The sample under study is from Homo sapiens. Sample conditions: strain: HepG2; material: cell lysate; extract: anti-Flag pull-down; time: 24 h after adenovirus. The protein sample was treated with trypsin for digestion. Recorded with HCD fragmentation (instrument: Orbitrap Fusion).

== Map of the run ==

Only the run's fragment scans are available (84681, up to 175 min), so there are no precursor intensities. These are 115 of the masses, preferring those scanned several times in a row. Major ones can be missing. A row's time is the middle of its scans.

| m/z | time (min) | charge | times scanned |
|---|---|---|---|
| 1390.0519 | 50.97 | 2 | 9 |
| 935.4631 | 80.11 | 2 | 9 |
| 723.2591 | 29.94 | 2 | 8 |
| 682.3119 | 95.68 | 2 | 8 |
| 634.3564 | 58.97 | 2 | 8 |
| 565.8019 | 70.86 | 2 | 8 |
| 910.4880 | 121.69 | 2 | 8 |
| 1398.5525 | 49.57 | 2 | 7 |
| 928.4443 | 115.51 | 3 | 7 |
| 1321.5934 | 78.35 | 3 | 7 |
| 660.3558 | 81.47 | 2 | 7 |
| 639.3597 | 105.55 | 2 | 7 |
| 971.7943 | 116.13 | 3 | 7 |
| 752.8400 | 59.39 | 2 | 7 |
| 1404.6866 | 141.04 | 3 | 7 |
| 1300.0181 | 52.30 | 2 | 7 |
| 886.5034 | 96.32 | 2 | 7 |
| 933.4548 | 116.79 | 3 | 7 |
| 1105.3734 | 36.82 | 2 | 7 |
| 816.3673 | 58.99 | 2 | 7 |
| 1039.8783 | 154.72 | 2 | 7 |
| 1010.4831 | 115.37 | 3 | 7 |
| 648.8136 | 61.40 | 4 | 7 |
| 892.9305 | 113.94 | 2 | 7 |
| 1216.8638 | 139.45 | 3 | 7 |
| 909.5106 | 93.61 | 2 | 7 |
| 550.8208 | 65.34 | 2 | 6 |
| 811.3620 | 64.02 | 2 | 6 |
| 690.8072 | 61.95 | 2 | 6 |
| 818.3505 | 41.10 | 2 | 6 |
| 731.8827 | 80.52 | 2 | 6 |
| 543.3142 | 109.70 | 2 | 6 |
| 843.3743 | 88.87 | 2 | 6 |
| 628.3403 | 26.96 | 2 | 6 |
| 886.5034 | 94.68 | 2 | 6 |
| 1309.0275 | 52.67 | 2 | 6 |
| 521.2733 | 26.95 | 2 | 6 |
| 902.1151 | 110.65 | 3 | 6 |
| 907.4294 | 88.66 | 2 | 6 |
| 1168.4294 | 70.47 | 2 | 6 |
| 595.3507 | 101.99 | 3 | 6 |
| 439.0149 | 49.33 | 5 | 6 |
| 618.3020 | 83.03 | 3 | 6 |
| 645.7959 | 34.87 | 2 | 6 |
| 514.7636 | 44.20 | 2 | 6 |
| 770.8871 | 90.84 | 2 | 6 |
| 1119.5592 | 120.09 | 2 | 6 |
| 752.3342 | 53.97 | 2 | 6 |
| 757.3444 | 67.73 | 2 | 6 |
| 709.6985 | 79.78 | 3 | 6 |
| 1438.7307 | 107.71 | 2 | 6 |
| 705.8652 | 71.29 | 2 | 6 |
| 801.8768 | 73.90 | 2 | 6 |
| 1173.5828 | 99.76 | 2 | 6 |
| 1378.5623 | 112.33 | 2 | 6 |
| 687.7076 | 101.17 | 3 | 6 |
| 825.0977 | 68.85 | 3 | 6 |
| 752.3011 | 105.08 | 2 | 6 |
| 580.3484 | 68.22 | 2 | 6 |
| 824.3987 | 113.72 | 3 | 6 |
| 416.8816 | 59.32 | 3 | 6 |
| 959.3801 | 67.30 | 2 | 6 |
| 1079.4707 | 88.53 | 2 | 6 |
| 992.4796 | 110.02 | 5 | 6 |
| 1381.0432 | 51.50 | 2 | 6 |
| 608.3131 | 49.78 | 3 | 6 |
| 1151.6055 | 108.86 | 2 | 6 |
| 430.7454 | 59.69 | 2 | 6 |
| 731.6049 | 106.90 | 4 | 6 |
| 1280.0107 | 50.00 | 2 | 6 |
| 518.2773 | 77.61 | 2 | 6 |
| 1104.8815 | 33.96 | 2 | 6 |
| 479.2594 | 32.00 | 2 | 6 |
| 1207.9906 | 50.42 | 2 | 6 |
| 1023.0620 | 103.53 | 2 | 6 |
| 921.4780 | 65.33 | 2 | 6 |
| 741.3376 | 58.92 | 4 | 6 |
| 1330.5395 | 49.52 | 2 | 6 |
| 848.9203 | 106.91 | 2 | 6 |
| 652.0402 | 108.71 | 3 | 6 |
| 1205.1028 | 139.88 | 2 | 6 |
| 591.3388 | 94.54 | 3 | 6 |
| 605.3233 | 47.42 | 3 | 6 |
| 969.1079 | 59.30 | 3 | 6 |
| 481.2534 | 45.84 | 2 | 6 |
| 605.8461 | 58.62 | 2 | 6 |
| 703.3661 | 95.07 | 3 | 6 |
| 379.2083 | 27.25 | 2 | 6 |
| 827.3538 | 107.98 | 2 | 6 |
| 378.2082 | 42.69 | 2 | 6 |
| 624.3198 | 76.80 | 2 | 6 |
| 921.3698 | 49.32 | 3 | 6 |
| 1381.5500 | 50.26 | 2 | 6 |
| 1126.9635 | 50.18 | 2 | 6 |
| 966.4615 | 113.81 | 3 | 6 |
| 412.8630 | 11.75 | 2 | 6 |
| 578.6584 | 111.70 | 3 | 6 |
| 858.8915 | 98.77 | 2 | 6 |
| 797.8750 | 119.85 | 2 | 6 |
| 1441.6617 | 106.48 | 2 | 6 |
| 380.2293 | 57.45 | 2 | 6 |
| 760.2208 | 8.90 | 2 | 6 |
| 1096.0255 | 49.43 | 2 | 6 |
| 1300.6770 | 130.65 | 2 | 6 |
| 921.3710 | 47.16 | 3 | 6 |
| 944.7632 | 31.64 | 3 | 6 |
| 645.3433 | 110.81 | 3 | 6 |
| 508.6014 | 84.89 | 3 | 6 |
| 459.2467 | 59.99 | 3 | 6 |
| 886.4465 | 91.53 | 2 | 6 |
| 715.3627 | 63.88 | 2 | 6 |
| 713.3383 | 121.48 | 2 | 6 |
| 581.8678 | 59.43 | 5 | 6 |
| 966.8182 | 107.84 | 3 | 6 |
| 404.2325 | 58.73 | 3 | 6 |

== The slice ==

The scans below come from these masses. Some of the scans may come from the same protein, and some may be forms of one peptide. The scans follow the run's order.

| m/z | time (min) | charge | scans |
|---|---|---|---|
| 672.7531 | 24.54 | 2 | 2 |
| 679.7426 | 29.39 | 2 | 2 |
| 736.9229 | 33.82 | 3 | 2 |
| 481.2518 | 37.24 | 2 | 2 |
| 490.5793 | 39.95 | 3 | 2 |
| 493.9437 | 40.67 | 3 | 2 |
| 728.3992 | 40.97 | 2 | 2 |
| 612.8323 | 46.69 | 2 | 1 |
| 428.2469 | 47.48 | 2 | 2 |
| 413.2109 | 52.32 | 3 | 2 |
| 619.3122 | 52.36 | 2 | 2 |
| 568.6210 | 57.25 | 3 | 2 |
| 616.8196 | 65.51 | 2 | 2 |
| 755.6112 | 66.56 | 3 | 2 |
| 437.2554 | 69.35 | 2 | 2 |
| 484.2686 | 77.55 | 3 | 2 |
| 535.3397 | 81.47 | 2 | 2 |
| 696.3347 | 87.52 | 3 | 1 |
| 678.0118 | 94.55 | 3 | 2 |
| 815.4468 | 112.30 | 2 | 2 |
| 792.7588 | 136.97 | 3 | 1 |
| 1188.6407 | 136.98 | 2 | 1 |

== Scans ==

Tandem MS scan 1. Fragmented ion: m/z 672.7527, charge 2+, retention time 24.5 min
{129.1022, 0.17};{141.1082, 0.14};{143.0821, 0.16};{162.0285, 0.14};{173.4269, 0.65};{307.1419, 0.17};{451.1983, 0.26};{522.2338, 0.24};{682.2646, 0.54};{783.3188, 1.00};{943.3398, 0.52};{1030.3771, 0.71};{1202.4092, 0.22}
Suggested sequence: AAGDSC(+57.02)TC(+57.02)AGSC(+57.02)K
Conf.: high
Fragment matches:
{129.1022, 0.17} "y1-H2O";{141.1082, 0.14} "unknown";{143.0821, 0.16} "b2";{162.0285, 0.14} "unknown";{173.4269, 0.65} "unknown";{307.1419, 0.17} "y2";{451.1983, 0.26} "y4";{522.2338, 0.24} "y5";{682.2646, 0.54} "y6";{783.3188, 1.00} "y7";{943.3398, 0.52} "y8";{1030.3771, 0.71} "y9";{1202.4092, 0.22} "y11"

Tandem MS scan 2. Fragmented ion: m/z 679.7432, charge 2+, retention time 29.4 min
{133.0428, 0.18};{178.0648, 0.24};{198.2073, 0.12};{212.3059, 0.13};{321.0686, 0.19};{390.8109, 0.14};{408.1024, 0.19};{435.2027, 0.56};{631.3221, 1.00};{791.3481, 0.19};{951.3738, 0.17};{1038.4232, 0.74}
Suggested sequence: C(+57.02)C(+57.02)SC(+57.02)C(+57.02)PVGC(+57.02)AK
Conf.: high
Fragment matches:
{133.0428, 0.18} "a1";{178.0648, 0.24} "unknown";{198.2073, 0.12} "unknown";{212.3059, 0.13} "unknown";{321.0686, 0.19} "b2";{390.8109, 0.14} "unknown";{408.1024, 0.19} "b3";{435.2027, 0.56} "y4";{631.3221, 1.00} "y6";{791.3481, 0.19} "y7";{951.3738, 0.17} "y8";{1038.4232, 0.74} "y9"

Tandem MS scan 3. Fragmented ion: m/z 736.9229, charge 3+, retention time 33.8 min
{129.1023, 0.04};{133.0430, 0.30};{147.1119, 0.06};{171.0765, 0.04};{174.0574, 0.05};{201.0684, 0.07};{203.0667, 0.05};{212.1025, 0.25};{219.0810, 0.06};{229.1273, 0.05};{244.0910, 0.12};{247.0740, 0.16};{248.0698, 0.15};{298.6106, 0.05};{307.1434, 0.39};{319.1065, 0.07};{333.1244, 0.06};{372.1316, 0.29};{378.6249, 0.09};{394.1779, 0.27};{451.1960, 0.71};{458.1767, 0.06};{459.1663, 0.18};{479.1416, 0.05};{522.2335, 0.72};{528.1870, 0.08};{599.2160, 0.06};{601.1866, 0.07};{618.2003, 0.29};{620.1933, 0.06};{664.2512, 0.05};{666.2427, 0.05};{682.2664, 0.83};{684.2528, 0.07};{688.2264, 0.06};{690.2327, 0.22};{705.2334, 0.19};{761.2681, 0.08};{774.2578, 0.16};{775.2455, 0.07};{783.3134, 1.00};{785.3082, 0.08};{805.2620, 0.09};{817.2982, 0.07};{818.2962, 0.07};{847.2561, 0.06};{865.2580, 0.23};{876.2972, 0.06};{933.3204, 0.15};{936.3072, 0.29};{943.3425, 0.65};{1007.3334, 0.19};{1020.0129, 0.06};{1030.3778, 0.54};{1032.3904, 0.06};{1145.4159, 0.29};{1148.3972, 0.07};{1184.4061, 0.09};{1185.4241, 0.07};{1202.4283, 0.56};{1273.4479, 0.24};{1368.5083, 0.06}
Relative to scan 1, this peptide measures about 864.26 Da heavier. The peaks in common include scan 1's y2, y4, y5, y6, y7, y8, y9 and y11. Moved by the same mass: that scan's b2 to 1007.3334 (b9 here).
Suggested sequence: MDPNC(+57.02)SC(+57.02)AAGDSC(+57.02)TC(+57.02)AGSC(+57.02)K
Conf.: high
Fragment matches:
{129.1023, 0.04} "y1-H2O";{133.0430, 0.30} "imm(C(cam))";{147.1119, 0.06} "y1";{171.0765, 0.04} "unknown";{174.0574, 0.05} "unknown";{201.0684, 0.07} "unknown";{203.0667, 0.05} "internal-DS";{212.1025, 0.25} "internal-PN";{219.0810, 0.06} "a2";{229.1273, 0.05} "unknown";{244.0910, 0.12} "internal-AGD";{247.0740, 0.16} "b2";{248.0698, 0.15} "internal-C(+57.02)S";{298.6106, 0.05} "unknown";{307.1434, 0.39} "y2";{319.1065, 0.07} "internal-SC(+57.02)A";{333.1244, 0.06} "y6-NH3 2+";{372.1316, 0.29} "internal-PNC(+57.02)";{378.6249, 0.09} "unknown";{394.1779, 0.27} "y3";{451.1960, 0.71} "y4";{458.1767, 0.06} "b4";{459.1663, 0.18} "internal-PNC(+57.02)S";{479.1416, 0.05} "unknown";{522.2335, 0.72} "y5";{528.1870, 0.08} "unknown";{599.2160, 0.06} "unknown";{601.1866, 0.07} "unknown";{618.2003, 0.29} "b5";{620.1933, 0.06} "unknown";{664.2512, 0.05} "y6-H2O";{666.2427, 0.05} "unknown";{682.2664, 0.83} "y6";{684.2528, 0.07} "unknown";{688.2264, 0.06} "unknown";{690.2327, 0.22} "internal-PNC(+57.02)SC(+57.02)A";{705.2334, 0.19} "b6";{761.2681, 0.08} "unknown";{774.2578, 0.16} "unknown";{775.2455, 0.07} "unknown";{783.3134, 1.00} "y7";{785.3082, 0.08} "unknown";{805.2620, 0.09} "unknown";{817.2982, 0.07} "unknown";{818.2962, 0.07} "unknown";{847.2561, 0.06} "b7-H2O";{865.2580, 0.23} "b7";{876.2972, 0.06} "y16 2+";{933.3204, 0.15} "y17 2+";{936.3072, 0.29} "b8";{943.3425, 0.65} "y8";{1007.3334, 0.19} "b9";{1020.0129, 0.06} "unknown";{1030.3778, 0.54} "y9";{1032.3904, 0.06} "unknown";{1145.4159, 0.29} "y10";{1148.3972, 0.07} "unknown";{1184.4061, 0.09} "y11-H2O";{1185.4241, 0.07} "unknown";{1202.4283, 0.56} "y11";{1273.4479, 0.24} "y12";{1368.5083, 0.06} "unknown"

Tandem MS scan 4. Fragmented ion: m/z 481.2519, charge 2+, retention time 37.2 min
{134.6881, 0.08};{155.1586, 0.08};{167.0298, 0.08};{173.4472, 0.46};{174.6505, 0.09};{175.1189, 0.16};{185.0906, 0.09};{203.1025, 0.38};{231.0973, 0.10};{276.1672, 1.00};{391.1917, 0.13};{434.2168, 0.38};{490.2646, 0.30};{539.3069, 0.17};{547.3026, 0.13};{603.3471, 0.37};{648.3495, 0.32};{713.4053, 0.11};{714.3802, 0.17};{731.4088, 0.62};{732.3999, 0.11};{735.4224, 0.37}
Suggested sequence: TEQLVDTR
Conf.: high
Fragment matches:
{134.6881, 0.08} "unknown";{155.1586, 0.08} "unknown";{167.0298, 0.08} "unknown";{173.4472, 0.46} "unknown";{174.6505, 0.09} "unknown";{175.1189, 0.16} "y1";{185.0906, 0.09} "unknown";{203.1025, 0.38} "a2";{231.0973, 0.10} "b2";{276.1672, 1.00} "y2";{391.1917, 0.13} "y3";{434.2168, 0.38} "unknown";{490.2646, 0.30} "y4";{539.3069, 0.17} "unknown";{547.3026, 0.13} "unknown";{603.3471, 0.37} "y5";{648.3495, 0.32} "unknown";{713.4053, 0.11} "y6-H2O";{714.3802, 0.17} "y6-NH3";{731.4088, 0.62} "y6";{732.3999, 0.11} "unknown";{735.4224, 0.37} "unknown"

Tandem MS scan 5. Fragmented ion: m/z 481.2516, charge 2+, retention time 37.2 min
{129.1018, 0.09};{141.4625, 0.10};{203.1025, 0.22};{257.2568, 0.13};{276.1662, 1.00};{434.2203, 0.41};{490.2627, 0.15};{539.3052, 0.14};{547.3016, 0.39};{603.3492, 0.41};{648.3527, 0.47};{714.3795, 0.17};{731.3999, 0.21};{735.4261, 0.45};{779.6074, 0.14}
Same precursor as scan 4 and at about the same time. Shared peaks include scan 4's y2, y4, y5 and y6.
Suggested sequence: TEQLVDTR
Conf.: high
Fragment matches:
{129.1018, 0.09} "unknown";{141.4625, 0.10} "unknown";{203.1025, 0.22} "a2";{257.2568, 0.13} "unknown";{276.1662, 1.00} "y2";{434.2203, 0.41} "unknown";{490.2627, 0.15} "y4";{539.3052, 0.14} "unknown";{547.3016, 0.39} "unknown";{603.3492, 0.41} "y5";{648.3527, 0.47} "unknown";{714.3795, 0.17} "y6-NH3";{731.3999, 0.21} "y6";{735.4261, 0.45} "unknown";{779.6074, 0.14} "unknown"

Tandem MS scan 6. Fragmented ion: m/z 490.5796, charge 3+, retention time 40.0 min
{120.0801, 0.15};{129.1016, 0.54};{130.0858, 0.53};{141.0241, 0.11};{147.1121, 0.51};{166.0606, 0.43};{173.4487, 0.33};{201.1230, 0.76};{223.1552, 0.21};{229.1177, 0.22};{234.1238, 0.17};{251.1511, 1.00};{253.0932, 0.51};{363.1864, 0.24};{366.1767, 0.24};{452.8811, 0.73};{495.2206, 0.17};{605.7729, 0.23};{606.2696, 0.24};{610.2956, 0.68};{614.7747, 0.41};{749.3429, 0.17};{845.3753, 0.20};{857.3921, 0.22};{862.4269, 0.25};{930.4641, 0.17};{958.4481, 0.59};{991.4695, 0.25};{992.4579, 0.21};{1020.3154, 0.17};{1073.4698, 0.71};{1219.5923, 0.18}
Suggested sequence: LHDLELDRDTDK
Conf.: high
Fragment matches:
{120.0801, 0.15} "unknown";{129.1016, 0.54} "y1-H2O";{130.0858, 0.53} "y1-NH3";{141.0241, 0.11} "unknown";{147.1121, 0.51} "y1";{166.0606, 0.43} "unknown";{173.4487, 0.33} "unknown";{201.1230, 0.76} "unknown";{223.1552, 0.21} "a2";{229.1177, 0.22} "unknown";{234.1238, 0.17} "unknown";{251.1511, 1.00} "b2";{253.0932, 0.51} "unknown";{363.1864, 0.24} "y3";{366.1767, 0.24} "b3";{452.8811, 0.73} "y11 3+";{495.2206, 0.17} "internal-HDLE";{605.7729, 0.23} "unknown";{606.2696, 0.24} "unknown";{610.2956, 0.68} "y10 2+";{614.7747, 0.41} "unknown";{749.3429, 0.17} "y6";{845.3753, 0.20} "unknown";{857.3921, 0.22} "unknown";{862.4269, 0.25} "y7";{930.4641, 0.17} "unknown";{958.4481, 0.59} "unknown";{991.4695, 0.25} "y8";{992.4579, 0.21} "unknown";{1020.3154, 0.17} "unknown";{1073.4698, 0.71} "unknown";{1219.5923, 0.18} "y10"

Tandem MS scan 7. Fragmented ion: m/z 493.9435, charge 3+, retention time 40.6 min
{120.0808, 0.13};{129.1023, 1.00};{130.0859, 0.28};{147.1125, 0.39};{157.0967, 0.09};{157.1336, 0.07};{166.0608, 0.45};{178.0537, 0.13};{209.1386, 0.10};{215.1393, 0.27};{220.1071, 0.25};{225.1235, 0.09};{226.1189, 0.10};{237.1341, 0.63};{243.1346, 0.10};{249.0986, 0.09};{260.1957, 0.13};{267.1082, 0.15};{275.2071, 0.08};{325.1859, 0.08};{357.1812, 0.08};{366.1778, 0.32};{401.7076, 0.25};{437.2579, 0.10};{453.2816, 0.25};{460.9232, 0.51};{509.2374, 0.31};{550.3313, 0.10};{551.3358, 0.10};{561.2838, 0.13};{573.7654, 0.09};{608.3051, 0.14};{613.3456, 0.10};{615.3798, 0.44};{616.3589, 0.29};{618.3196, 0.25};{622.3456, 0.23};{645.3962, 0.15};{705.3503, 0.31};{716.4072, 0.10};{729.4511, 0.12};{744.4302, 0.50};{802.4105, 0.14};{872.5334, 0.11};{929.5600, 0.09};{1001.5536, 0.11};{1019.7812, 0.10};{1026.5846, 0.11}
Suggested sequence: VHELEKENLQLK
Conf.: high
Fragment matches:
{120.0808, 0.13} "unknown";{129.1023, 1.00} "y1-H2O";{130.0859, 0.28} "y1-NH3";{147.1125, 0.39} "y1";{157.0967, 0.09} "unknown";{157.1336, 0.07} "unknown";{166.0608, 0.45} "unknown";{178.0537, 0.13} "unknown";{209.1386, 0.10} "a2";{215.1393, 0.27} "unknown";{220.1071, 0.25} "unknown";{225.1235, 0.09} "unknown";{226.1189, 0.10} "unknown";{237.1341, 0.63} "b2";{243.1346, 0.10} "unknown";{249.0986, 0.09} "unknown";{260.1957, 0.13} "y2";{267.1082, 0.15} "unknown";{275.2071, 0.08} "unknown";{325.1859, 0.08} "unknown";{357.1812, 0.08} "unknown";{366.1778, 0.32} "b3";{401.7076, 0.25} "unknown";{437.2579, 0.10} "unknown";{453.2816, 0.25} "unknown";{460.9232, 0.51} "y11 3+";{509.2374, 0.31} "internal-HELE";{550.3313, 0.10} "unknown";{551.3358, 0.10} "unknown";{561.2838, 0.13} "unknown";{573.7654, 0.09} "unknown";{608.3051, 0.14} "b5";{613.3456, 0.10} "y10-H2O 2+";{615.3798, 0.44} "y5";{616.3589, 0.29} "unknown";{618.3196, 0.25} "unknown";{622.3456, 0.23} "y10 2+";{645.3962, 0.15} "unknown";{705.3503, 0.31} "unknown";{716.4072, 0.10} "unknown";{729.4511, 0.12} "unknown";{744.4302, 0.50} "y6";{802.4105, 0.14} "unknown";{872.5334, 0.11} "y7";{929.5600, 0.09} "unknown";{1001.5536, 0.11} "y8";{1019.7812, 0.10} "unknown";{1026.5846, 0.11} "unknown"

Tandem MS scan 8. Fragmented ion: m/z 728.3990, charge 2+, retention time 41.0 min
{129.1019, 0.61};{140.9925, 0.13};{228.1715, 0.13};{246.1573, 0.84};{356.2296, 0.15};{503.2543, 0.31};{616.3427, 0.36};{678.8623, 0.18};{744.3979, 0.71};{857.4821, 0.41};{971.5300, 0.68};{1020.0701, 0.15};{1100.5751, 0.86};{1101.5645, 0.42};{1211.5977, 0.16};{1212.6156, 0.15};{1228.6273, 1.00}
Suggested sequence: VKQENIQLAADAR
Conf.: high
Fragment matches:
{129.1019, 0.61} "unknown";{140.9925, 0.13} "unknown";{228.1715, 0.13} "b2";{246.1573, 0.84} "y2";{356.2296, 0.15} "b3";{503.2543, 0.31} "y5";{616.3427, 0.36} "y6";{678.8623, 0.18} "y12 2+";{744.3979, 0.71} "y7";{857.4821, 0.41} "y8";{971.5300, 0.68} "y9";{1020.0701, 0.15} "unknown";{1100.5751, 0.86} "y10";{1101.5645, 0.42} "unknown";{1211.5977, 0.16} "y11-NH3";{1212.6156, 0.15} "unknown";{1228.6273, 1.00} "y11"

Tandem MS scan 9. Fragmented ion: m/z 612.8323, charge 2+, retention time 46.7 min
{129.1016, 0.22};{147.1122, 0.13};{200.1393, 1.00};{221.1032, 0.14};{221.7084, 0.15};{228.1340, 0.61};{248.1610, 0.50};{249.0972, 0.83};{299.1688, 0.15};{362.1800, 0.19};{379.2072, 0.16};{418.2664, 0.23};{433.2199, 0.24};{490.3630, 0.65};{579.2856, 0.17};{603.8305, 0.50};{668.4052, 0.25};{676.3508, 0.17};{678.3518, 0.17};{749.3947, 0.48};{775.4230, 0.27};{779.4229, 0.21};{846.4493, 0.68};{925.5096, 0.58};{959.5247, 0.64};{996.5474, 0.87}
Suggested sequence: QHLAVELADTK
Conf.: high
Fragment matches:
{129.1016, 0.22} "y1-H2O";{147.1122, 0.13} "y1";{200.1393, 1.00} "unknown";{221.1032, 0.14} "unknown";{221.7084, 0.15} "unknown";{228.1340, 0.61} "unknown";{248.1610, 0.50} "y2";{249.0972, 0.83} "b2-NH3";{299.1688, 0.15} "unknown";{362.1800, 0.19} "b3-NH3";{379.2072, 0.16} "b3";{418.2664, 0.23} "unknown";{433.2199, 0.24} "b4-NH3";{490.3630, 0.65} "unknown";{579.2856, 0.17} "unknown";{603.8305, 0.50} "precursor-H2O 2+";{668.4052, 0.25} "unknown";{676.3508, 0.17} "y6";{678.3518, 0.17} "b6";{749.3947, 0.48} "unknown";{775.4230, 0.27} "y7";{779.4229, 0.21} "unknown";{846.4493, 0.68} "y8";{925.5096, 0.58} "unknown";{959.5247, 0.64} "y9";{996.5474, 0.87} "unknown"

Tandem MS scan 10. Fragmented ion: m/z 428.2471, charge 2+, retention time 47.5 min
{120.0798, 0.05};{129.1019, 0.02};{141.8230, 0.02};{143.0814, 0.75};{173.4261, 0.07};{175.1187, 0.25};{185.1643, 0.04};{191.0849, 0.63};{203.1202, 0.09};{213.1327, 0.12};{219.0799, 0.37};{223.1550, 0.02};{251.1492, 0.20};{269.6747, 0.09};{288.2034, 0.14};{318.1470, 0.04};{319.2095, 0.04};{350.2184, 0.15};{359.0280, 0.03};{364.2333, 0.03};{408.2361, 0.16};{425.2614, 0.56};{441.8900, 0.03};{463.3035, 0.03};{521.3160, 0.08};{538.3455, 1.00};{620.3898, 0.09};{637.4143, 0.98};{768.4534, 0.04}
Suggested sequence: SMVLHLR
Conf.: high
Fragment matches:
{120.0798, 0.05} "unknown";{129.1019, 0.02} "unknown";{141.8230, 0.02} "unknown";{143.0814, 0.75} "unknown";{173.4261, 0.07} "unknown";{175.1187, 0.25} "y1";{185.1643, 0.04} "unknown";{191.0849, 0.63} "a2";{203.1202, 0.09} "unknown";{213.1327, 0.12} "unknown";{219.0799, 0.37} "b2";{223.1550, 0.02} "internal-LH-CO";{251.1492, 0.20} "internal-LH";{269.6747, 0.09} "y4 2+";{288.2034, 0.14} "y2";{318.1470, 0.04} "b3";{319.2095, 0.04} "y5 2+";{350.2184, 0.15} "internal-VLH";{359.0280, 0.03} "unknown";{364.2333, 0.03} "internal-LHL";{408.2361, 0.16} "y3-NH3";{425.2614, 0.56} "y3";{441.8900, 0.03} "unknown";{463.3035, 0.03} "internal-VLHL";{521.3160, 0.08} "y4-NH3";{538.3455, 1.00} "y4";{620.3898, 0.09} "y5-NH3";{637.4143, 0.98} "y5";{768.4534, 0.04} "y6"

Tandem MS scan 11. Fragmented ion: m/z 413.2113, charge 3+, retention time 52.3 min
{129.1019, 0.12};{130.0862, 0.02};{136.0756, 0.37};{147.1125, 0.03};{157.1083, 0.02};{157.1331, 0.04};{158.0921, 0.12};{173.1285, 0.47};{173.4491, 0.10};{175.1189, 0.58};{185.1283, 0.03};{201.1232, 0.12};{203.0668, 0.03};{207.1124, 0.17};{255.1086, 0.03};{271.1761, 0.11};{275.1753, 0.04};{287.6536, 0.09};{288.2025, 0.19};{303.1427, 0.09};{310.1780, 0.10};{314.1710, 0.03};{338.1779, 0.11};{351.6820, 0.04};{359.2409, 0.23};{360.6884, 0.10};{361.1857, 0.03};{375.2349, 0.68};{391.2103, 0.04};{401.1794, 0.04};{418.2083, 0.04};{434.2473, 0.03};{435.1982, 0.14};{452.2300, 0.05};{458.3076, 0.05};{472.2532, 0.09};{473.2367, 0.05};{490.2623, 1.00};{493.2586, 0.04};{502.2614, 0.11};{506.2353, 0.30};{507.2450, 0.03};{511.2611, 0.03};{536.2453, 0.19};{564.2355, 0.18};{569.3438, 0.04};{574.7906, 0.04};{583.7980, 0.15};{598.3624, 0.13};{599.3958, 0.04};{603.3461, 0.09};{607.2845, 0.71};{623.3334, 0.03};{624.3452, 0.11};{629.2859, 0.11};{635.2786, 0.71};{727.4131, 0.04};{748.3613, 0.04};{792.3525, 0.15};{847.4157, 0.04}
Suggested sequence: AYRDELDSLR
Conf.: high
Fragment matches:
{129.1019, 0.12} "unknown";{130.0862, 0.02} "unknown";{136.0756, 0.37} "imm(Y)";{147.1125, 0.03} "unknown";{157.1083, 0.02} "y1-H2O";{157.1331, 0.04} "unknown";{158.0921, 0.12} "y1-NH3";{173.1285, 0.47} "internal-SL-CO";{173.4491, 0.10} "unknown";{175.1189, 0.58} "y1";{185.1283, 0.03} "unknown";{201.1232, 0.12} "internal-SL";{203.0668, 0.03} "internal-DS";{207.1124, 0.17} "a2";{255.1086, 0.03} "unknown";{271.1761, 0.11} "y2-NH3";{275.1753, 0.04} "unknown";{287.6536, 0.09} "unknown";{288.2025, 0.19} "y2";{303.1427, 0.09} "unknown";{310.1780, 0.10} "unknown";{314.1710, 0.03} "unknown";{338.1779, 0.11} "unknown";{351.6820, 0.04} "unknown";{359.2409, 0.23} "unknown";{360.6884, 0.10} "unknown";{361.1857, 0.03} "unknown";{375.2349, 0.68} "y3";{391.2103, 0.04} "b3";{401.1794, 0.04} "internal-RDE";{418.2083, 0.04} "unknown";{434.2473, 0.03} "unknown";{435.1982, 0.14} "internal-YRD";{452.2300, 0.05} "unknown";{458.3076, 0.05} "unknown";{472.2532, 0.09} "y4-H2O";{473.2367, 0.05} "y4-NH3";{490.2623, 1.00} "y4";{493.2586, 0.04} "y8-H2O 2+";{502.2614, 0.11} "y8 2+";{506.2353, 0.30} "b4";{507.2450, 0.03} "unknown";{511.2611, 0.03} "unknown";{536.2453, 0.19} "unknown";{564.2355, 0.18} "unknown";{569.3438, 0.04} "unknown";{574.7906, 0.04} "y9-H2O 2+";{583.7980, 0.15} "y9 2+";{598.3624, 0.13} "unknown";{599.3958, 0.04} "unknown";{603.3461, 0.09} "y5";{607.2845, 0.71} "a5";{623.3334, 0.03} "unknown";{624.3452, 0.11} "unknown";{629.2859, 0.11} "unknown";{635.2786, 0.71} "b5";{727.4131, 0.04} "unknown";{748.3613, 0.04} "b6";{792.3525, 0.15} "unknown";{847.4157, 0.04} "y7"

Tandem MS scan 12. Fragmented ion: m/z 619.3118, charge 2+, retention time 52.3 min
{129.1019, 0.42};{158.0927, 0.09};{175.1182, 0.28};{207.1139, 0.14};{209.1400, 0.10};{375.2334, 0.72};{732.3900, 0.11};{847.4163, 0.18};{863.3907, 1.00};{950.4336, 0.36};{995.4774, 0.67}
The same neutral mass as scan 11, at another charge and at about the same time. Recurring here: scan 11's y1, y3 and y7.
Suggested sequence: AYRDELDSLR
Conf.: high
Fragment matches:
{129.1019, 0.42} "unknown";{158.0927, 0.09} "y1-NH3";{175.1182, 0.28} "y1";{207.1139, 0.14} "a2";{209.1400, 0.10} "unknown";{375.2334, 0.72} "y3";{732.3900, 0.11} "y6";{847.4163, 0.18} "y7";{863.3907, 1.00} "b7";{950.4336, 0.36} "b8";{995.4774, 0.67} "unknown"

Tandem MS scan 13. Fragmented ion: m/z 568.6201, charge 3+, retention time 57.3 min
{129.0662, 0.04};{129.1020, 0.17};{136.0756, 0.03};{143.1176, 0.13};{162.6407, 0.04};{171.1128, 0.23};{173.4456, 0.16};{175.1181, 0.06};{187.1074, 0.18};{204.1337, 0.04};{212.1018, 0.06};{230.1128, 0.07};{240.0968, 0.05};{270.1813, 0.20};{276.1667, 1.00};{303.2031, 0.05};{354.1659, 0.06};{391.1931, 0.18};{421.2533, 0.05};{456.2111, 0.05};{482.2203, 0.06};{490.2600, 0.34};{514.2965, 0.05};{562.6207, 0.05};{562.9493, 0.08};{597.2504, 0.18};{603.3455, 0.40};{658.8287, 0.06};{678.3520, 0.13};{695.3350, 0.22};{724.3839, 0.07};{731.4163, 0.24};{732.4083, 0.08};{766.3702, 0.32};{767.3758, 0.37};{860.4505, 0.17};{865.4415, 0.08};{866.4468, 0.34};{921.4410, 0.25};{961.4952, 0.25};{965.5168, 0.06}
Against scan 4, this peptide measures about 742.35 Da heavier. The peaks in common include scan 4's y1, y2, y3, y4 and y5.
Suggested sequence: QELEDKTEQLVDTR
Conf.: high
Fragment matches:
{129.0662, 0.04} "unknown";{129.1020, 0.17} "unknown";{136.0756, 0.03} "unknown";{143.1176, 0.13} "unknown";{162.6407, 0.04} "unknown";{171.1128, 0.23} "unknown";{173.4456, 0.16} "unknown";{175.1181, 0.06} "y1";{187.1074, 0.18} "unknown";{204.1337, 0.04} "unknown";{212.1018, 0.06} "unknown";{230.1128, 0.07} "a2";{240.0968, 0.05} "b2-H2O";{270.1813, 0.20} "unknown";{276.1667, 1.00} "y2";{303.2031, 0.05} "unknown";{354.1659, 0.06} "b3-NH3";{391.1931, 0.18} "y3";{421.2533, 0.05} "unknown";{456.2111, 0.05} "unknown";{482.2203, 0.06} "b4-H2O";{490.2600, 0.34} "y4";{514.2965, 0.05} "unknown";{562.6207, 0.05} "precursor-H2O 3+";{562.9493, 0.08} "precursor-NH3 3+";{597.2504, 0.18} "b5-H2O";{603.3455, 0.40} "y5";{658.8287, 0.06} "y11-NH3 2+";{678.3520, 0.13} "unknown";{695.3350, 0.22} "unknown";{724.3839, 0.07} "unknown";{731.4163, 0.24} "unknown";{732.4083, 0.08} "unknown";{766.3702, 0.32} "unknown";{767.3758, 0.37} "unknown";{860.4505, 0.17} "y7";{865.4415, 0.08} "unknown";{866.4468, 0.34} "unknown";{921.4410, 0.25} "unknown";{961.4952, 0.25} "y8";{965.5168, 0.06} "unknown"

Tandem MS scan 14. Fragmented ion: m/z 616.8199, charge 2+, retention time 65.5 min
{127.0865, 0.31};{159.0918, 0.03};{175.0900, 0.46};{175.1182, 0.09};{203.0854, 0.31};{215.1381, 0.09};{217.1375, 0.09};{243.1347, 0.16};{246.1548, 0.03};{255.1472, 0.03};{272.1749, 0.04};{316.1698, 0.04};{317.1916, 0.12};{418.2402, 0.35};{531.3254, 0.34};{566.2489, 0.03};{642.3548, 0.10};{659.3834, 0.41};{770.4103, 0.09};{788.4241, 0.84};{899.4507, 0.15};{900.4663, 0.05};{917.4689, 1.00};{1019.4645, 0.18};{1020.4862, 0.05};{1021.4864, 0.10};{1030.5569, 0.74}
Suggested sequence: AMLEEQLTAAR
Conf.: high
Fragment matches:
{127.0865, 0.31} "unknown";{159.0918, 0.03} "unknown";{175.0900, 0.46} "a2";{175.1182, 0.09} "y1";{203.0854, 0.31} "b2";{215.1381, 0.09} "internal-LT";{217.1375, 0.09} "unknown";{243.1347, 0.16} "internal-LE";{246.1548, 0.03} "y2";{255.1472, 0.03} "unknown";{272.1749, 0.04} "unknown";{316.1698, 0.04} "b3";{317.1916, 0.12} "y3";{418.2402, 0.35} "y4";{531.3254, 0.34} "y5";{566.2489, 0.03} "unknown";{642.3548, 0.10} "y6-NH3";{659.3834, 0.41} "y6";{770.4103, 0.09} "y7-H2O";{788.4241, 0.84} "y7";{899.4507, 0.15} "y8-H2O";{900.4663, 0.05} "unknown";{917.4689, 1.00} "y8";{1019.4645, 0.18} "unknown";{1020.4862, 0.05} "unknown";{1021.4864, 0.10} "unknown";{1030.5569, 0.74} "y9"

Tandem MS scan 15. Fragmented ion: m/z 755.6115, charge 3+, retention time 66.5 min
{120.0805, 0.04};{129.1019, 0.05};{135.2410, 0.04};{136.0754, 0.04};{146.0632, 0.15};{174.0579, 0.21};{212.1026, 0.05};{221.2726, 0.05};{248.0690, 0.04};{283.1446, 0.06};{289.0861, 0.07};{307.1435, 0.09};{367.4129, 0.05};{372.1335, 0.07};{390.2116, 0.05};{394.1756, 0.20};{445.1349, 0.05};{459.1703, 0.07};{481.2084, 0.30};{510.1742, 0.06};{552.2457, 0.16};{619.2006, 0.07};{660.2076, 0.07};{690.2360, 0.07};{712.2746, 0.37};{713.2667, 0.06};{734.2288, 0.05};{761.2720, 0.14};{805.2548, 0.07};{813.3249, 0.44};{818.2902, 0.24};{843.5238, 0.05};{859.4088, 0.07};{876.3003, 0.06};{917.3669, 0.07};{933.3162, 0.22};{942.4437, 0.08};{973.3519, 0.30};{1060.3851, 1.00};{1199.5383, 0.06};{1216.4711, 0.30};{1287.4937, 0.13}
Suggested sequence: (+42.01)-MDPNC(+57.02)SC(+57.02)AAGVSC(+57.02)TC(+57.02)ASSC(+57.02)K
Conf.: high
Fragment matches:
{120.0805, 0.04} "unknown";{129.1019, 0.05} "y1-H2O";{135.2410, 0.04} "unknown";{136.0754, 0.04} "unknown";{146.0632, 0.15} "a1";{174.0579, 0.21} "b1";{212.1026, 0.05} "internal-PN";{221.2726, 0.05} "unknown";{248.0690, 0.04} "internal-C(+57.02)S";{283.1446, 0.06} "unknown";{289.0861, 0.07} "b2";{307.1435, 0.09} "y2";{367.4129, 0.05} "unknown";{372.1335, 0.07} "internal-PNC(+57.02)";{390.2116, 0.05} "unknown";{394.1756, 0.20} "y3";{445.1349, 0.05} "unknown";{459.1703, 0.07} "unknown";{481.2084, 0.30} "y4";{510.1742, 0.06} "unknown";{552.2457, 0.16} "y5";{619.2006, 0.07} "internal-PNC(+57.02)SC(+57.02)";{660.2076, 0.07} "b5";{690.2360, 0.07} "internal-PNC(+57.02)SC(+57.02)A";{712.2746, 0.37} "y6";{713.2667, 0.06} "unknown";{734.2288, 0.05} "unknown";{761.2720, 0.14} "unknown";{805.2548, 0.07} "unknown";{813.3249, 0.44} "y7";{818.2902, 0.24} "unknown";{843.5238, 0.05} "unknown";{859.4088, 0.07} "unknown";{876.3003, 0.06} "unknown";{917.3669, 0.07} "unknown";{933.3162, 0.22} "unknown";{942.4437, 0.08} "unknown";{973.3519, 0.30} "y8";{1060.3851, 1.00} "y9";{1199.5383, 0.06} "unknown";{1216.4711, 0.30} "y11";{1287.4937, 0.13} "y12"

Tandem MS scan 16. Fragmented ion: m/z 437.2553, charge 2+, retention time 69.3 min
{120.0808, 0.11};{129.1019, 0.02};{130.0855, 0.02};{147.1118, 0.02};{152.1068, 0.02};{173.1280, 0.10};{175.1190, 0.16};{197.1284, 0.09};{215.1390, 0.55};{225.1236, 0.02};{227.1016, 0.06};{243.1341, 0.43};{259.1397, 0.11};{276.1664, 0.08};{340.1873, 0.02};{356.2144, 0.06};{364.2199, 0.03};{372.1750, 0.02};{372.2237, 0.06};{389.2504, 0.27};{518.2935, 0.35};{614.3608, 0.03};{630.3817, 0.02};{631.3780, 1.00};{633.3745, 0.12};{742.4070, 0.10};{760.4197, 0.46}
Suggested sequence: LELELTR
Conf.: high
Fragment matches:
{120.0808, 0.11} "unknown";{129.1019, 0.02} "unknown";{130.0855, 0.02} "unknown";{147.1118, 0.02} "unknown";{152.1068, 0.02} "unknown";{173.1280, 0.10} "unknown";{175.1190, 0.16} "y1";{197.1284, 0.09} "unknown";{215.1390, 0.55} "a2";{225.1236, 0.02} "b2-H2O";{227.1016, 0.06} "unknown";{243.1341, 0.43} "b2";{259.1397, 0.11} "y2-NH3";{276.1664, 0.08} "y2";{340.1873, 0.02} "unknown";{356.2144, 0.06} "b3";{364.2199, 0.03} "unknown";{372.1750, 0.02} "internal-ELE";{372.2237, 0.06} "y3-NH3";{389.2504, 0.27} "y3";{518.2935, 0.35} "y4";{614.3608, 0.03} "unknown";{630.3817, 0.02} "unknown";{631.3780, 1.00} "y5";{633.3745, 0.12} "unknown";{742.4070, 0.10} "y6-H2O";{760.4197, 0.46} "y6"

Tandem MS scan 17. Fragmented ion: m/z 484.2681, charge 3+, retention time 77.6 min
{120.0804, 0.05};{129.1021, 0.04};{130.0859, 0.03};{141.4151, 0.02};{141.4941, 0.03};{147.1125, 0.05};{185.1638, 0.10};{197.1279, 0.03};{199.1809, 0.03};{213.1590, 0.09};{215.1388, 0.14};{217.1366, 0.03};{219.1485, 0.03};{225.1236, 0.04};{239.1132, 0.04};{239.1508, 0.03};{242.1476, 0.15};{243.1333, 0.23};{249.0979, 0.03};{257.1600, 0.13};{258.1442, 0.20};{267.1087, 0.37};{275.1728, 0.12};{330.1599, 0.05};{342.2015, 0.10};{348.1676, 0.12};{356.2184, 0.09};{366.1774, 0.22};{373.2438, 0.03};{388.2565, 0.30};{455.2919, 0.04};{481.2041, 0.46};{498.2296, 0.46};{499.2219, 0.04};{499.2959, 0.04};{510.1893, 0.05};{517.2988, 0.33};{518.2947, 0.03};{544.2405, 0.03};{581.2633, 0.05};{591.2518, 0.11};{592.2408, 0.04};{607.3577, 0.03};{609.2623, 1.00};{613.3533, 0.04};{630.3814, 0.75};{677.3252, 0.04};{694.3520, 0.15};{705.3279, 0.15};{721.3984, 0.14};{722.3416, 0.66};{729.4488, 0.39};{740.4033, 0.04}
Suggested sequence: HEVDQLVLELQK
Conf.: high
Fragment matches:
{120.0804, 0.05} "unknown";{129.1021, 0.04} "y1-H2O";{130.0859, 0.03} "y1-NH3";{141.4151, 0.02} "unknown";{141.4941, 0.03} "unknown";{147.1125, 0.05} "y1";{185.1638, 0.10} "internal-LV-CO";{197.1279, 0.03} "unknown";{199.1809, 0.03} "unknown";{213.1590, 0.09} "internal-LV";{215.1388, 0.14} "internal-LE-CO";{217.1366, 0.03} "unknown";{219.1485, 0.03} "unknown";{225.1236, 0.04} "internal-LE-H2O";{239.1132, 0.04} "a2";{239.1508, 0.03} "unknown";{242.1476, 0.15} "internal-QL";{243.1333, 0.23} "internal-LE";{249.0979, 0.03} "b2-H2O";{257.1600, 0.13} "y2-H2O";{258.1442, 0.20} "y2-NH3";{267.1087, 0.37} "b2";{275.1728, 0.12} "y2";{330.1599, 0.05} "unknown";{342.2015, 0.10} "internal-VLE";{348.1676, 0.12} "b3-H2O";{356.2184, 0.09} "internal-LEL";{366.1774, 0.22} "b3";{373.2438, 0.03} "unknown";{388.2565, 0.30} "y3";{455.2919, 0.04} "unknown";{481.2041, 0.46} "b4";{498.2296, 0.46} "unknown";{499.2219, 0.04} "unknown";{499.2959, 0.04} "unknown";{510.1893, 0.05} "unknown";{517.2988, 0.33} "y4";{518.2947, 0.03} "unknown";{544.2405, 0.03} "unknown";{581.2633, 0.05} "a5";{591.2518, 0.11} "b5-H2O";{592.2408, 0.04} "b5-NH3";{607.3577, 0.03} "unknown";{609.2623, 1.00} "b5";{613.3533, 0.04} "y5-NH3";{630.3814, 0.75} "y5";{677.3252, 0.04} "unknown";{694.3520, 0.15} "a6";{705.3279, 0.15} "unknown";{721.3984, 0.14} "unknown";{722.3416, 0.66} "b6";{729.4488, 0.39} "y6";{740.4033, 0.04} "unknown"

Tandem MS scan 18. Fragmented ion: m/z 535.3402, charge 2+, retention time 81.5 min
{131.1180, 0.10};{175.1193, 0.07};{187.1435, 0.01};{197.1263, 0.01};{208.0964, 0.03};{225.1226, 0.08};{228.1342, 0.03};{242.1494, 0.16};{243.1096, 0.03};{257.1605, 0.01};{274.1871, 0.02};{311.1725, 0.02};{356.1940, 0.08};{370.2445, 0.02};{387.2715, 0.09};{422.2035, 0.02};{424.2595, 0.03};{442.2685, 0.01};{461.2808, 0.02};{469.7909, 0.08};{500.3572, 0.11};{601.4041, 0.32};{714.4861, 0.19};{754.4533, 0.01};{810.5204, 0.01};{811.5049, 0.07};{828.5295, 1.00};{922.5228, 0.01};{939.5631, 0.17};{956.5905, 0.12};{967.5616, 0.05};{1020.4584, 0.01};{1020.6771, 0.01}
Suggested sequence: IQNLTILVR
Conf.: high
Fragment matches:
{131.1180, 0.10} "unknown";{175.1193, 0.07} "y1";{187.1435, 0.01} "unknown";{197.1263, 0.01} "unknown";{208.0964, 0.03} "unknown";{225.1226, 0.08} "b2-NH3";{228.1342, 0.03} "internal-NL";{242.1494, 0.16} "b2";{243.1096, 0.03} "internal-QN";{257.1605, 0.01} "y2-NH3";{274.1871, 0.02} "y2";{311.1725, 0.02} "unknown";{356.1940, 0.08} "b3";{370.2445, 0.02} "y3-NH3";{387.2715, 0.09} "y3";{422.2035, 0.02} "unknown";{424.2595, 0.03} "unknown";{442.2685, 0.01} "internal-NLTI";{461.2808, 0.02} "unknown";{469.7909, 0.08} "y8-H2O 2+";{500.3572, 0.11} "y4";{601.4041, 0.32} "y5";{714.4861, 0.19} "y6";{754.4533, 0.01} "unknown";{810.5204, 0.01} "y7-H2O";{811.5049, 0.07} "y7-NH3";{828.5295, 1.00} "y7";{922.5228, 0.01} "unknown";{939.5631, 0.17} "y8-NH3";{956.5905, 0.12} "y8";{967.5616, 0.05} "unknown";{1020.4584, 0.01} "unknown";{1020.6771, 0.01} "unknown"

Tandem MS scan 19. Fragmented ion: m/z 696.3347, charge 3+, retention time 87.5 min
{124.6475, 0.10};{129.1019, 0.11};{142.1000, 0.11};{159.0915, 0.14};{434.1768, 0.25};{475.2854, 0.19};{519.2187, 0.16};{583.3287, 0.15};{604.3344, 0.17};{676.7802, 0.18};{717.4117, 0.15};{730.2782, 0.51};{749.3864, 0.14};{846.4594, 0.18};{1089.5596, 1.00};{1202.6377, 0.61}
Suggested sequence: QSMNESAHLGWELEQLSK
Conf.: fairly high
Fragment matches:
{124.6475, 0.10} "unknown";{129.1019, 0.11} "y1-H2O";{142.1000, 0.11} "unknown";{159.0915, 0.14} "imm(W)";{434.1768, 0.25} "b8-H2O 2+";{475.2854, 0.19} "y4";{519.2187, 0.16} "unknown";{583.3287, 0.15} "unknown";{604.3344, 0.17} "y5";{676.7802, 0.18} "b12-H2O 2+";{717.4117, 0.15} "y6";{730.2782, 0.51} "b7-H2O";{749.3864, 0.14} "y13 2+";{846.4594, 0.18} "y7";{1089.5596, 1.00} "y9";{1202.6377, 0.61} "y10"

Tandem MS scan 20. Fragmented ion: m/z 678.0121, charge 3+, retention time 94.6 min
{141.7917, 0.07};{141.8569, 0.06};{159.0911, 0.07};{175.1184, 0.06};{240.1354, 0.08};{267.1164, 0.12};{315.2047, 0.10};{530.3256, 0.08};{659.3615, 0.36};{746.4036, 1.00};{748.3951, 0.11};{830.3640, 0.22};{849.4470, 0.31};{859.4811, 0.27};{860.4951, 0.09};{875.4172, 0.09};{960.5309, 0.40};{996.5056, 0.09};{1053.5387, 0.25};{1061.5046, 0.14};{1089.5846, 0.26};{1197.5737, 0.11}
Suggested sequence: EKQSNQDLETLSEELIR
Conf.: high
Fragment matches:
{141.7917, 0.07} "unknown";{141.8569, 0.06} "unknown";{159.0911, 0.07} "unknown";{175.1184, 0.06} "y1";{240.1354, 0.08} "b2-H2O";{267.1164, 0.12} "unknown";{315.2047, 0.10} "unknown";{530.3256, 0.08} "y4";{659.3615, 0.36} "y5";{746.4036, 1.00} "y6";{748.3951, 0.11} "unknown";{830.3640, 0.22} "b7";{849.4470, 0.31} "unknown";{859.4811, 0.27} "y7";{860.4951, 0.09} "unknown";{875.4172, 0.09} "unknown";{960.5309, 0.40} "y8";{996.5056, 0.09} "unknown";{1053.5387, 0.25} "unknown";{1061.5046, 0.14} "unknown";{1089.5846, 0.26} "y9";{1197.5737, 0.11} "unknown"

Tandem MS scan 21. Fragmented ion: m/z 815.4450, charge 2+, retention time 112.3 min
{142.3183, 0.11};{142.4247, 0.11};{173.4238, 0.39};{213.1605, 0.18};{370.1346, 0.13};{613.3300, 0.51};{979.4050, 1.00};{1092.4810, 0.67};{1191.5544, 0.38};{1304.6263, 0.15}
Suggested sequence: VLLLVLGC(+57.02)AVQC(+57.02)ER
Conf.: fairly high
Fragment matches:
{142.3183, 0.11} "unknown";{142.4247, 0.11} "unknown";{173.4238, 0.39} "unknown";{213.1605, 0.18} "b2";{370.1346, 0.13} "unknown";{613.3300, 0.51} "unknown";{979.4050, 1.00} "y8";{1092.4810, 0.67} "y9";{1191.5544, 0.38} "y10";{1304.6263, 0.15} "y11"

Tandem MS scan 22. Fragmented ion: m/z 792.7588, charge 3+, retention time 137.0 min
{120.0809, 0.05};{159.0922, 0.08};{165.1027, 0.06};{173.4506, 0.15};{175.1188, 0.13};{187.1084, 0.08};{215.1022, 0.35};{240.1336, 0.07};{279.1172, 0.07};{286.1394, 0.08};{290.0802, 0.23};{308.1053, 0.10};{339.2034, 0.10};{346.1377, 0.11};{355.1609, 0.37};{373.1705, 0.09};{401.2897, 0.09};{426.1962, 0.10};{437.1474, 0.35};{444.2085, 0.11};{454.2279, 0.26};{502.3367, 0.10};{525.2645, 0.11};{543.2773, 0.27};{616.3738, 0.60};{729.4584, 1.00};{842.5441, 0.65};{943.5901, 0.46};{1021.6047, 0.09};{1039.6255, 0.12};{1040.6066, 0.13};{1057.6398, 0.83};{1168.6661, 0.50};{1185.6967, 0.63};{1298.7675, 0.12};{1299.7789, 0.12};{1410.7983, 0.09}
Suggested sequence: VDASVAVFC(+57.02)EIQNTLINTLIR
Conf.: high
Fragment matches:
{120.0809, 0.05} "imm(F)";{159.0922, 0.08} "unknown";{165.1027, 0.06} "unknown";{173.4506, 0.15} "unknown";{175.1188, 0.13} "y1";{187.1084, 0.08} "a2";{215.1022, 0.35} "b2";{240.1336, 0.07} "unknown";{279.1172, 0.07} "unknown";{286.1394, 0.08} "b3";{290.0802, 0.23} "internal-C(+57.02)E";{308.1053, 0.10} "internal-FC(+57.02)";{339.2034, 0.10} "unknown";{346.1377, 0.11} "unknown";{355.1609, 0.37} "b4-H2O";{373.1705, 0.09} "b4";{401.2897, 0.09} "y3";{426.1962, 0.10} "unknown";{437.1474, 0.35} "internal-FC(+57.02)E";{444.2085, 0.11} "unknown";{454.2279, 0.26} "b5-H2O";{502.3367, 0.10} "y4";{525.2645, 0.11} "b6-H2O";{543.2773, 0.27} "b6";{616.3738, 0.60} "y5";{729.4584, 1.00} "y6";{842.5441, 0.65} "y7";{943.5901, 0.46} "y8";{1021.6047, 0.09} "unknown";{1039.6255, 0.12} "y9-H2O";{1040.6066, 0.13} "y9-NH3";{1057.6398, 0.83} "y9";{1168.6661, 0.50} "y10-NH3";{1185.6967, 0.63} "y10";{1298.7675, 0.12} "y11";{1299.7789, 0.12} "y11 isotope";{1410.7983, 0.09} "y12-NH3"

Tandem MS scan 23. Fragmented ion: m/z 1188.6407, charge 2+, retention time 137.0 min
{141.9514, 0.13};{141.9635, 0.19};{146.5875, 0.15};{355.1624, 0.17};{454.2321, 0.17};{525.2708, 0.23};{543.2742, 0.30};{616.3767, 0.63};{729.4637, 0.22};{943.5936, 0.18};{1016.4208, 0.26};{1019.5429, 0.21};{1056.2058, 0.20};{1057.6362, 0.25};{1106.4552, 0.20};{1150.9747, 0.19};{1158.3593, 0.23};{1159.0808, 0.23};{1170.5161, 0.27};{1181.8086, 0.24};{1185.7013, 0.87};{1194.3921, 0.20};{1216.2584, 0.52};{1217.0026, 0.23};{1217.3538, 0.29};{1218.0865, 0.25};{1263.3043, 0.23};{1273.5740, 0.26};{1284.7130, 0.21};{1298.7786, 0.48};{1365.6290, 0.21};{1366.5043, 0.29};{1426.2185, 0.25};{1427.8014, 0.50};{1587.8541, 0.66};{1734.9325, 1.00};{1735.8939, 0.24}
Same neutral mass as scan 22, at another charge and at about the same time. Shared peaks include that scan's b6, y5, y6, y8, y9, y10 and y11.
Suggested sequence: VDASVAVFC(+57.02)EIQNTLINTLIR
Conf.: fairly high
Fragment matches:
{141.9514, 0.13} "unknown";{141.9635, 0.19} "unknown";{146.5875, 0.15} "unknown";{355.1624, 0.17} "b4-H2O";{454.2321, 0.17} "b5-H2O";{525.2708, 0.23} "b6-H2O";{543.2742, 0.30} "b6";{616.3767, 0.63} "y5";{729.4637, 0.22} "y6";{943.5936, 0.18} "y8";{1016.4208, 0.26} "unknown";{1019.5429, 0.21} "unknown";{1056.2058, 0.20} "unknown";{1057.6362, 0.25} "y9";{1106.4552, 0.20} "unknown";{1150.9747, 0.19} "unknown";{1158.3593, 0.23} "unknown";{1159.0808, 0.23} "unknown";{1170.5161, 0.27} "unknown";{1181.8086, 0.24} "unknown";{1185.7013, 0.87} "y10";{1194.3921, 0.20} "unknown";{1216.2584, 0.52} "unknown";{1217.0026, 0.23} "unknown";{1217.3538, 0.29} "unknown";{1218.0865, 0.25} "unknown";{1263.3043, 0.23} "unknown";{1273.5740, 0.26} "unknown";{1284.7130, 0.21} "unknown";{1298.7786, 0.48} "y11";{1365.6290, 0.21} "unknown";{1366.5043, 0.29} "unknown";{1426.2185, 0.25} "unknown";{1427.8014, 0.50} "unknown";{1587.8541, 0.66} "y13";{1734.9325, 1.00} "y14";{1735.8939, 0.24} "unknown"

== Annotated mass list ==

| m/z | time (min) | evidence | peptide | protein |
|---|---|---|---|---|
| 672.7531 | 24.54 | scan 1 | AAGDSC(+57.02)TC(+57.02)AGSC(+57.02)K | MT2A |
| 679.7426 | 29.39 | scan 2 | C(+57.02)C(+57.02)SC(+57.02)C(+57.02)PVGC(+57.02)AK | MT2A (or a close relative) |
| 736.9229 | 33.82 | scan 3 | MDPNC(+57.02)SC(+57.02)AAGDSC(+57.02)TC(+57.02)AGSC(+57.02)K | MT2A |
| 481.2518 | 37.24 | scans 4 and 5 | TEQLVDTR | CCDC88C |
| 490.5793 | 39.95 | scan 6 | LHDLELDRDTDK | CCDC88C |
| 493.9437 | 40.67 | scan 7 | VHELEKENLQLK | CCDC88C |
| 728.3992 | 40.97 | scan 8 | VKQENIQLAADAR | CCDC88C |
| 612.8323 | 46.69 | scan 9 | QHLAVELADTK | CCDC88C |
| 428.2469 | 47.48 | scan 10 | SMVLHLR | CCDC88C |
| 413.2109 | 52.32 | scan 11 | AYRDELDSLR | CCDC88C |
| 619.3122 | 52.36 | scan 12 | AYRDELDSLR | CCDC88C |
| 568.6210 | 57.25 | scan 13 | QELEDKTEQLVDTR | CCDC88C |
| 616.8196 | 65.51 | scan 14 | AMLEEQLTAAR | CCDC88C |
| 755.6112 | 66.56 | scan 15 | (+42.01)-MDPNC(+57.02)SC(+57.02)AAGVSC(+57.02)TC(+57.02)ASSC(+57.02)K | a variant or close relative of MT2A |
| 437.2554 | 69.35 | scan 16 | LELELTR | CCDC88C |
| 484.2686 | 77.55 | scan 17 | HEVDQLVLELQK | CCDC88C |
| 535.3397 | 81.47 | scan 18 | IQNLTILVR | CCDC88C |
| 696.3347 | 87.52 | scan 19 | QSMNESAHLGWELEQLSK | CCDC88C |
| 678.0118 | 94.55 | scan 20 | EKQSNQDLETLSEELIR | CCDC88C |
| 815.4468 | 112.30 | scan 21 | VLLLVLGC(+57.02)AVQC(+57.02)ER | CCDC88C |
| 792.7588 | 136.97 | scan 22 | VDASVAVFC(+57.02)EIQNTLINTLIR | ACADSB |
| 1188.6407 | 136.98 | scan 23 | VDASVAVFC(+57.02)EIQNTLINTLIR | ACADSB |

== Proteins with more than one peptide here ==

- Scans 1, 2, 3 and 15: 4 peptides of Metallothionein-2 (MT2A, P02795) or of its close relatives.
- Scans 4, 5, 6, 7, 8, 9, 10, 11, 12, 13, 14, 16, 17, 18, 19, 20 and 21: 15 peptides of Protein Daple (CCDC88C, Q9P219). These scans cover residues 75-83, 123-136, 191-197, 250-260, 268-306, 310-319, 328-334, 364-374, 380-391, 394-405, 424-441 and 520-536 of its 2028 residues.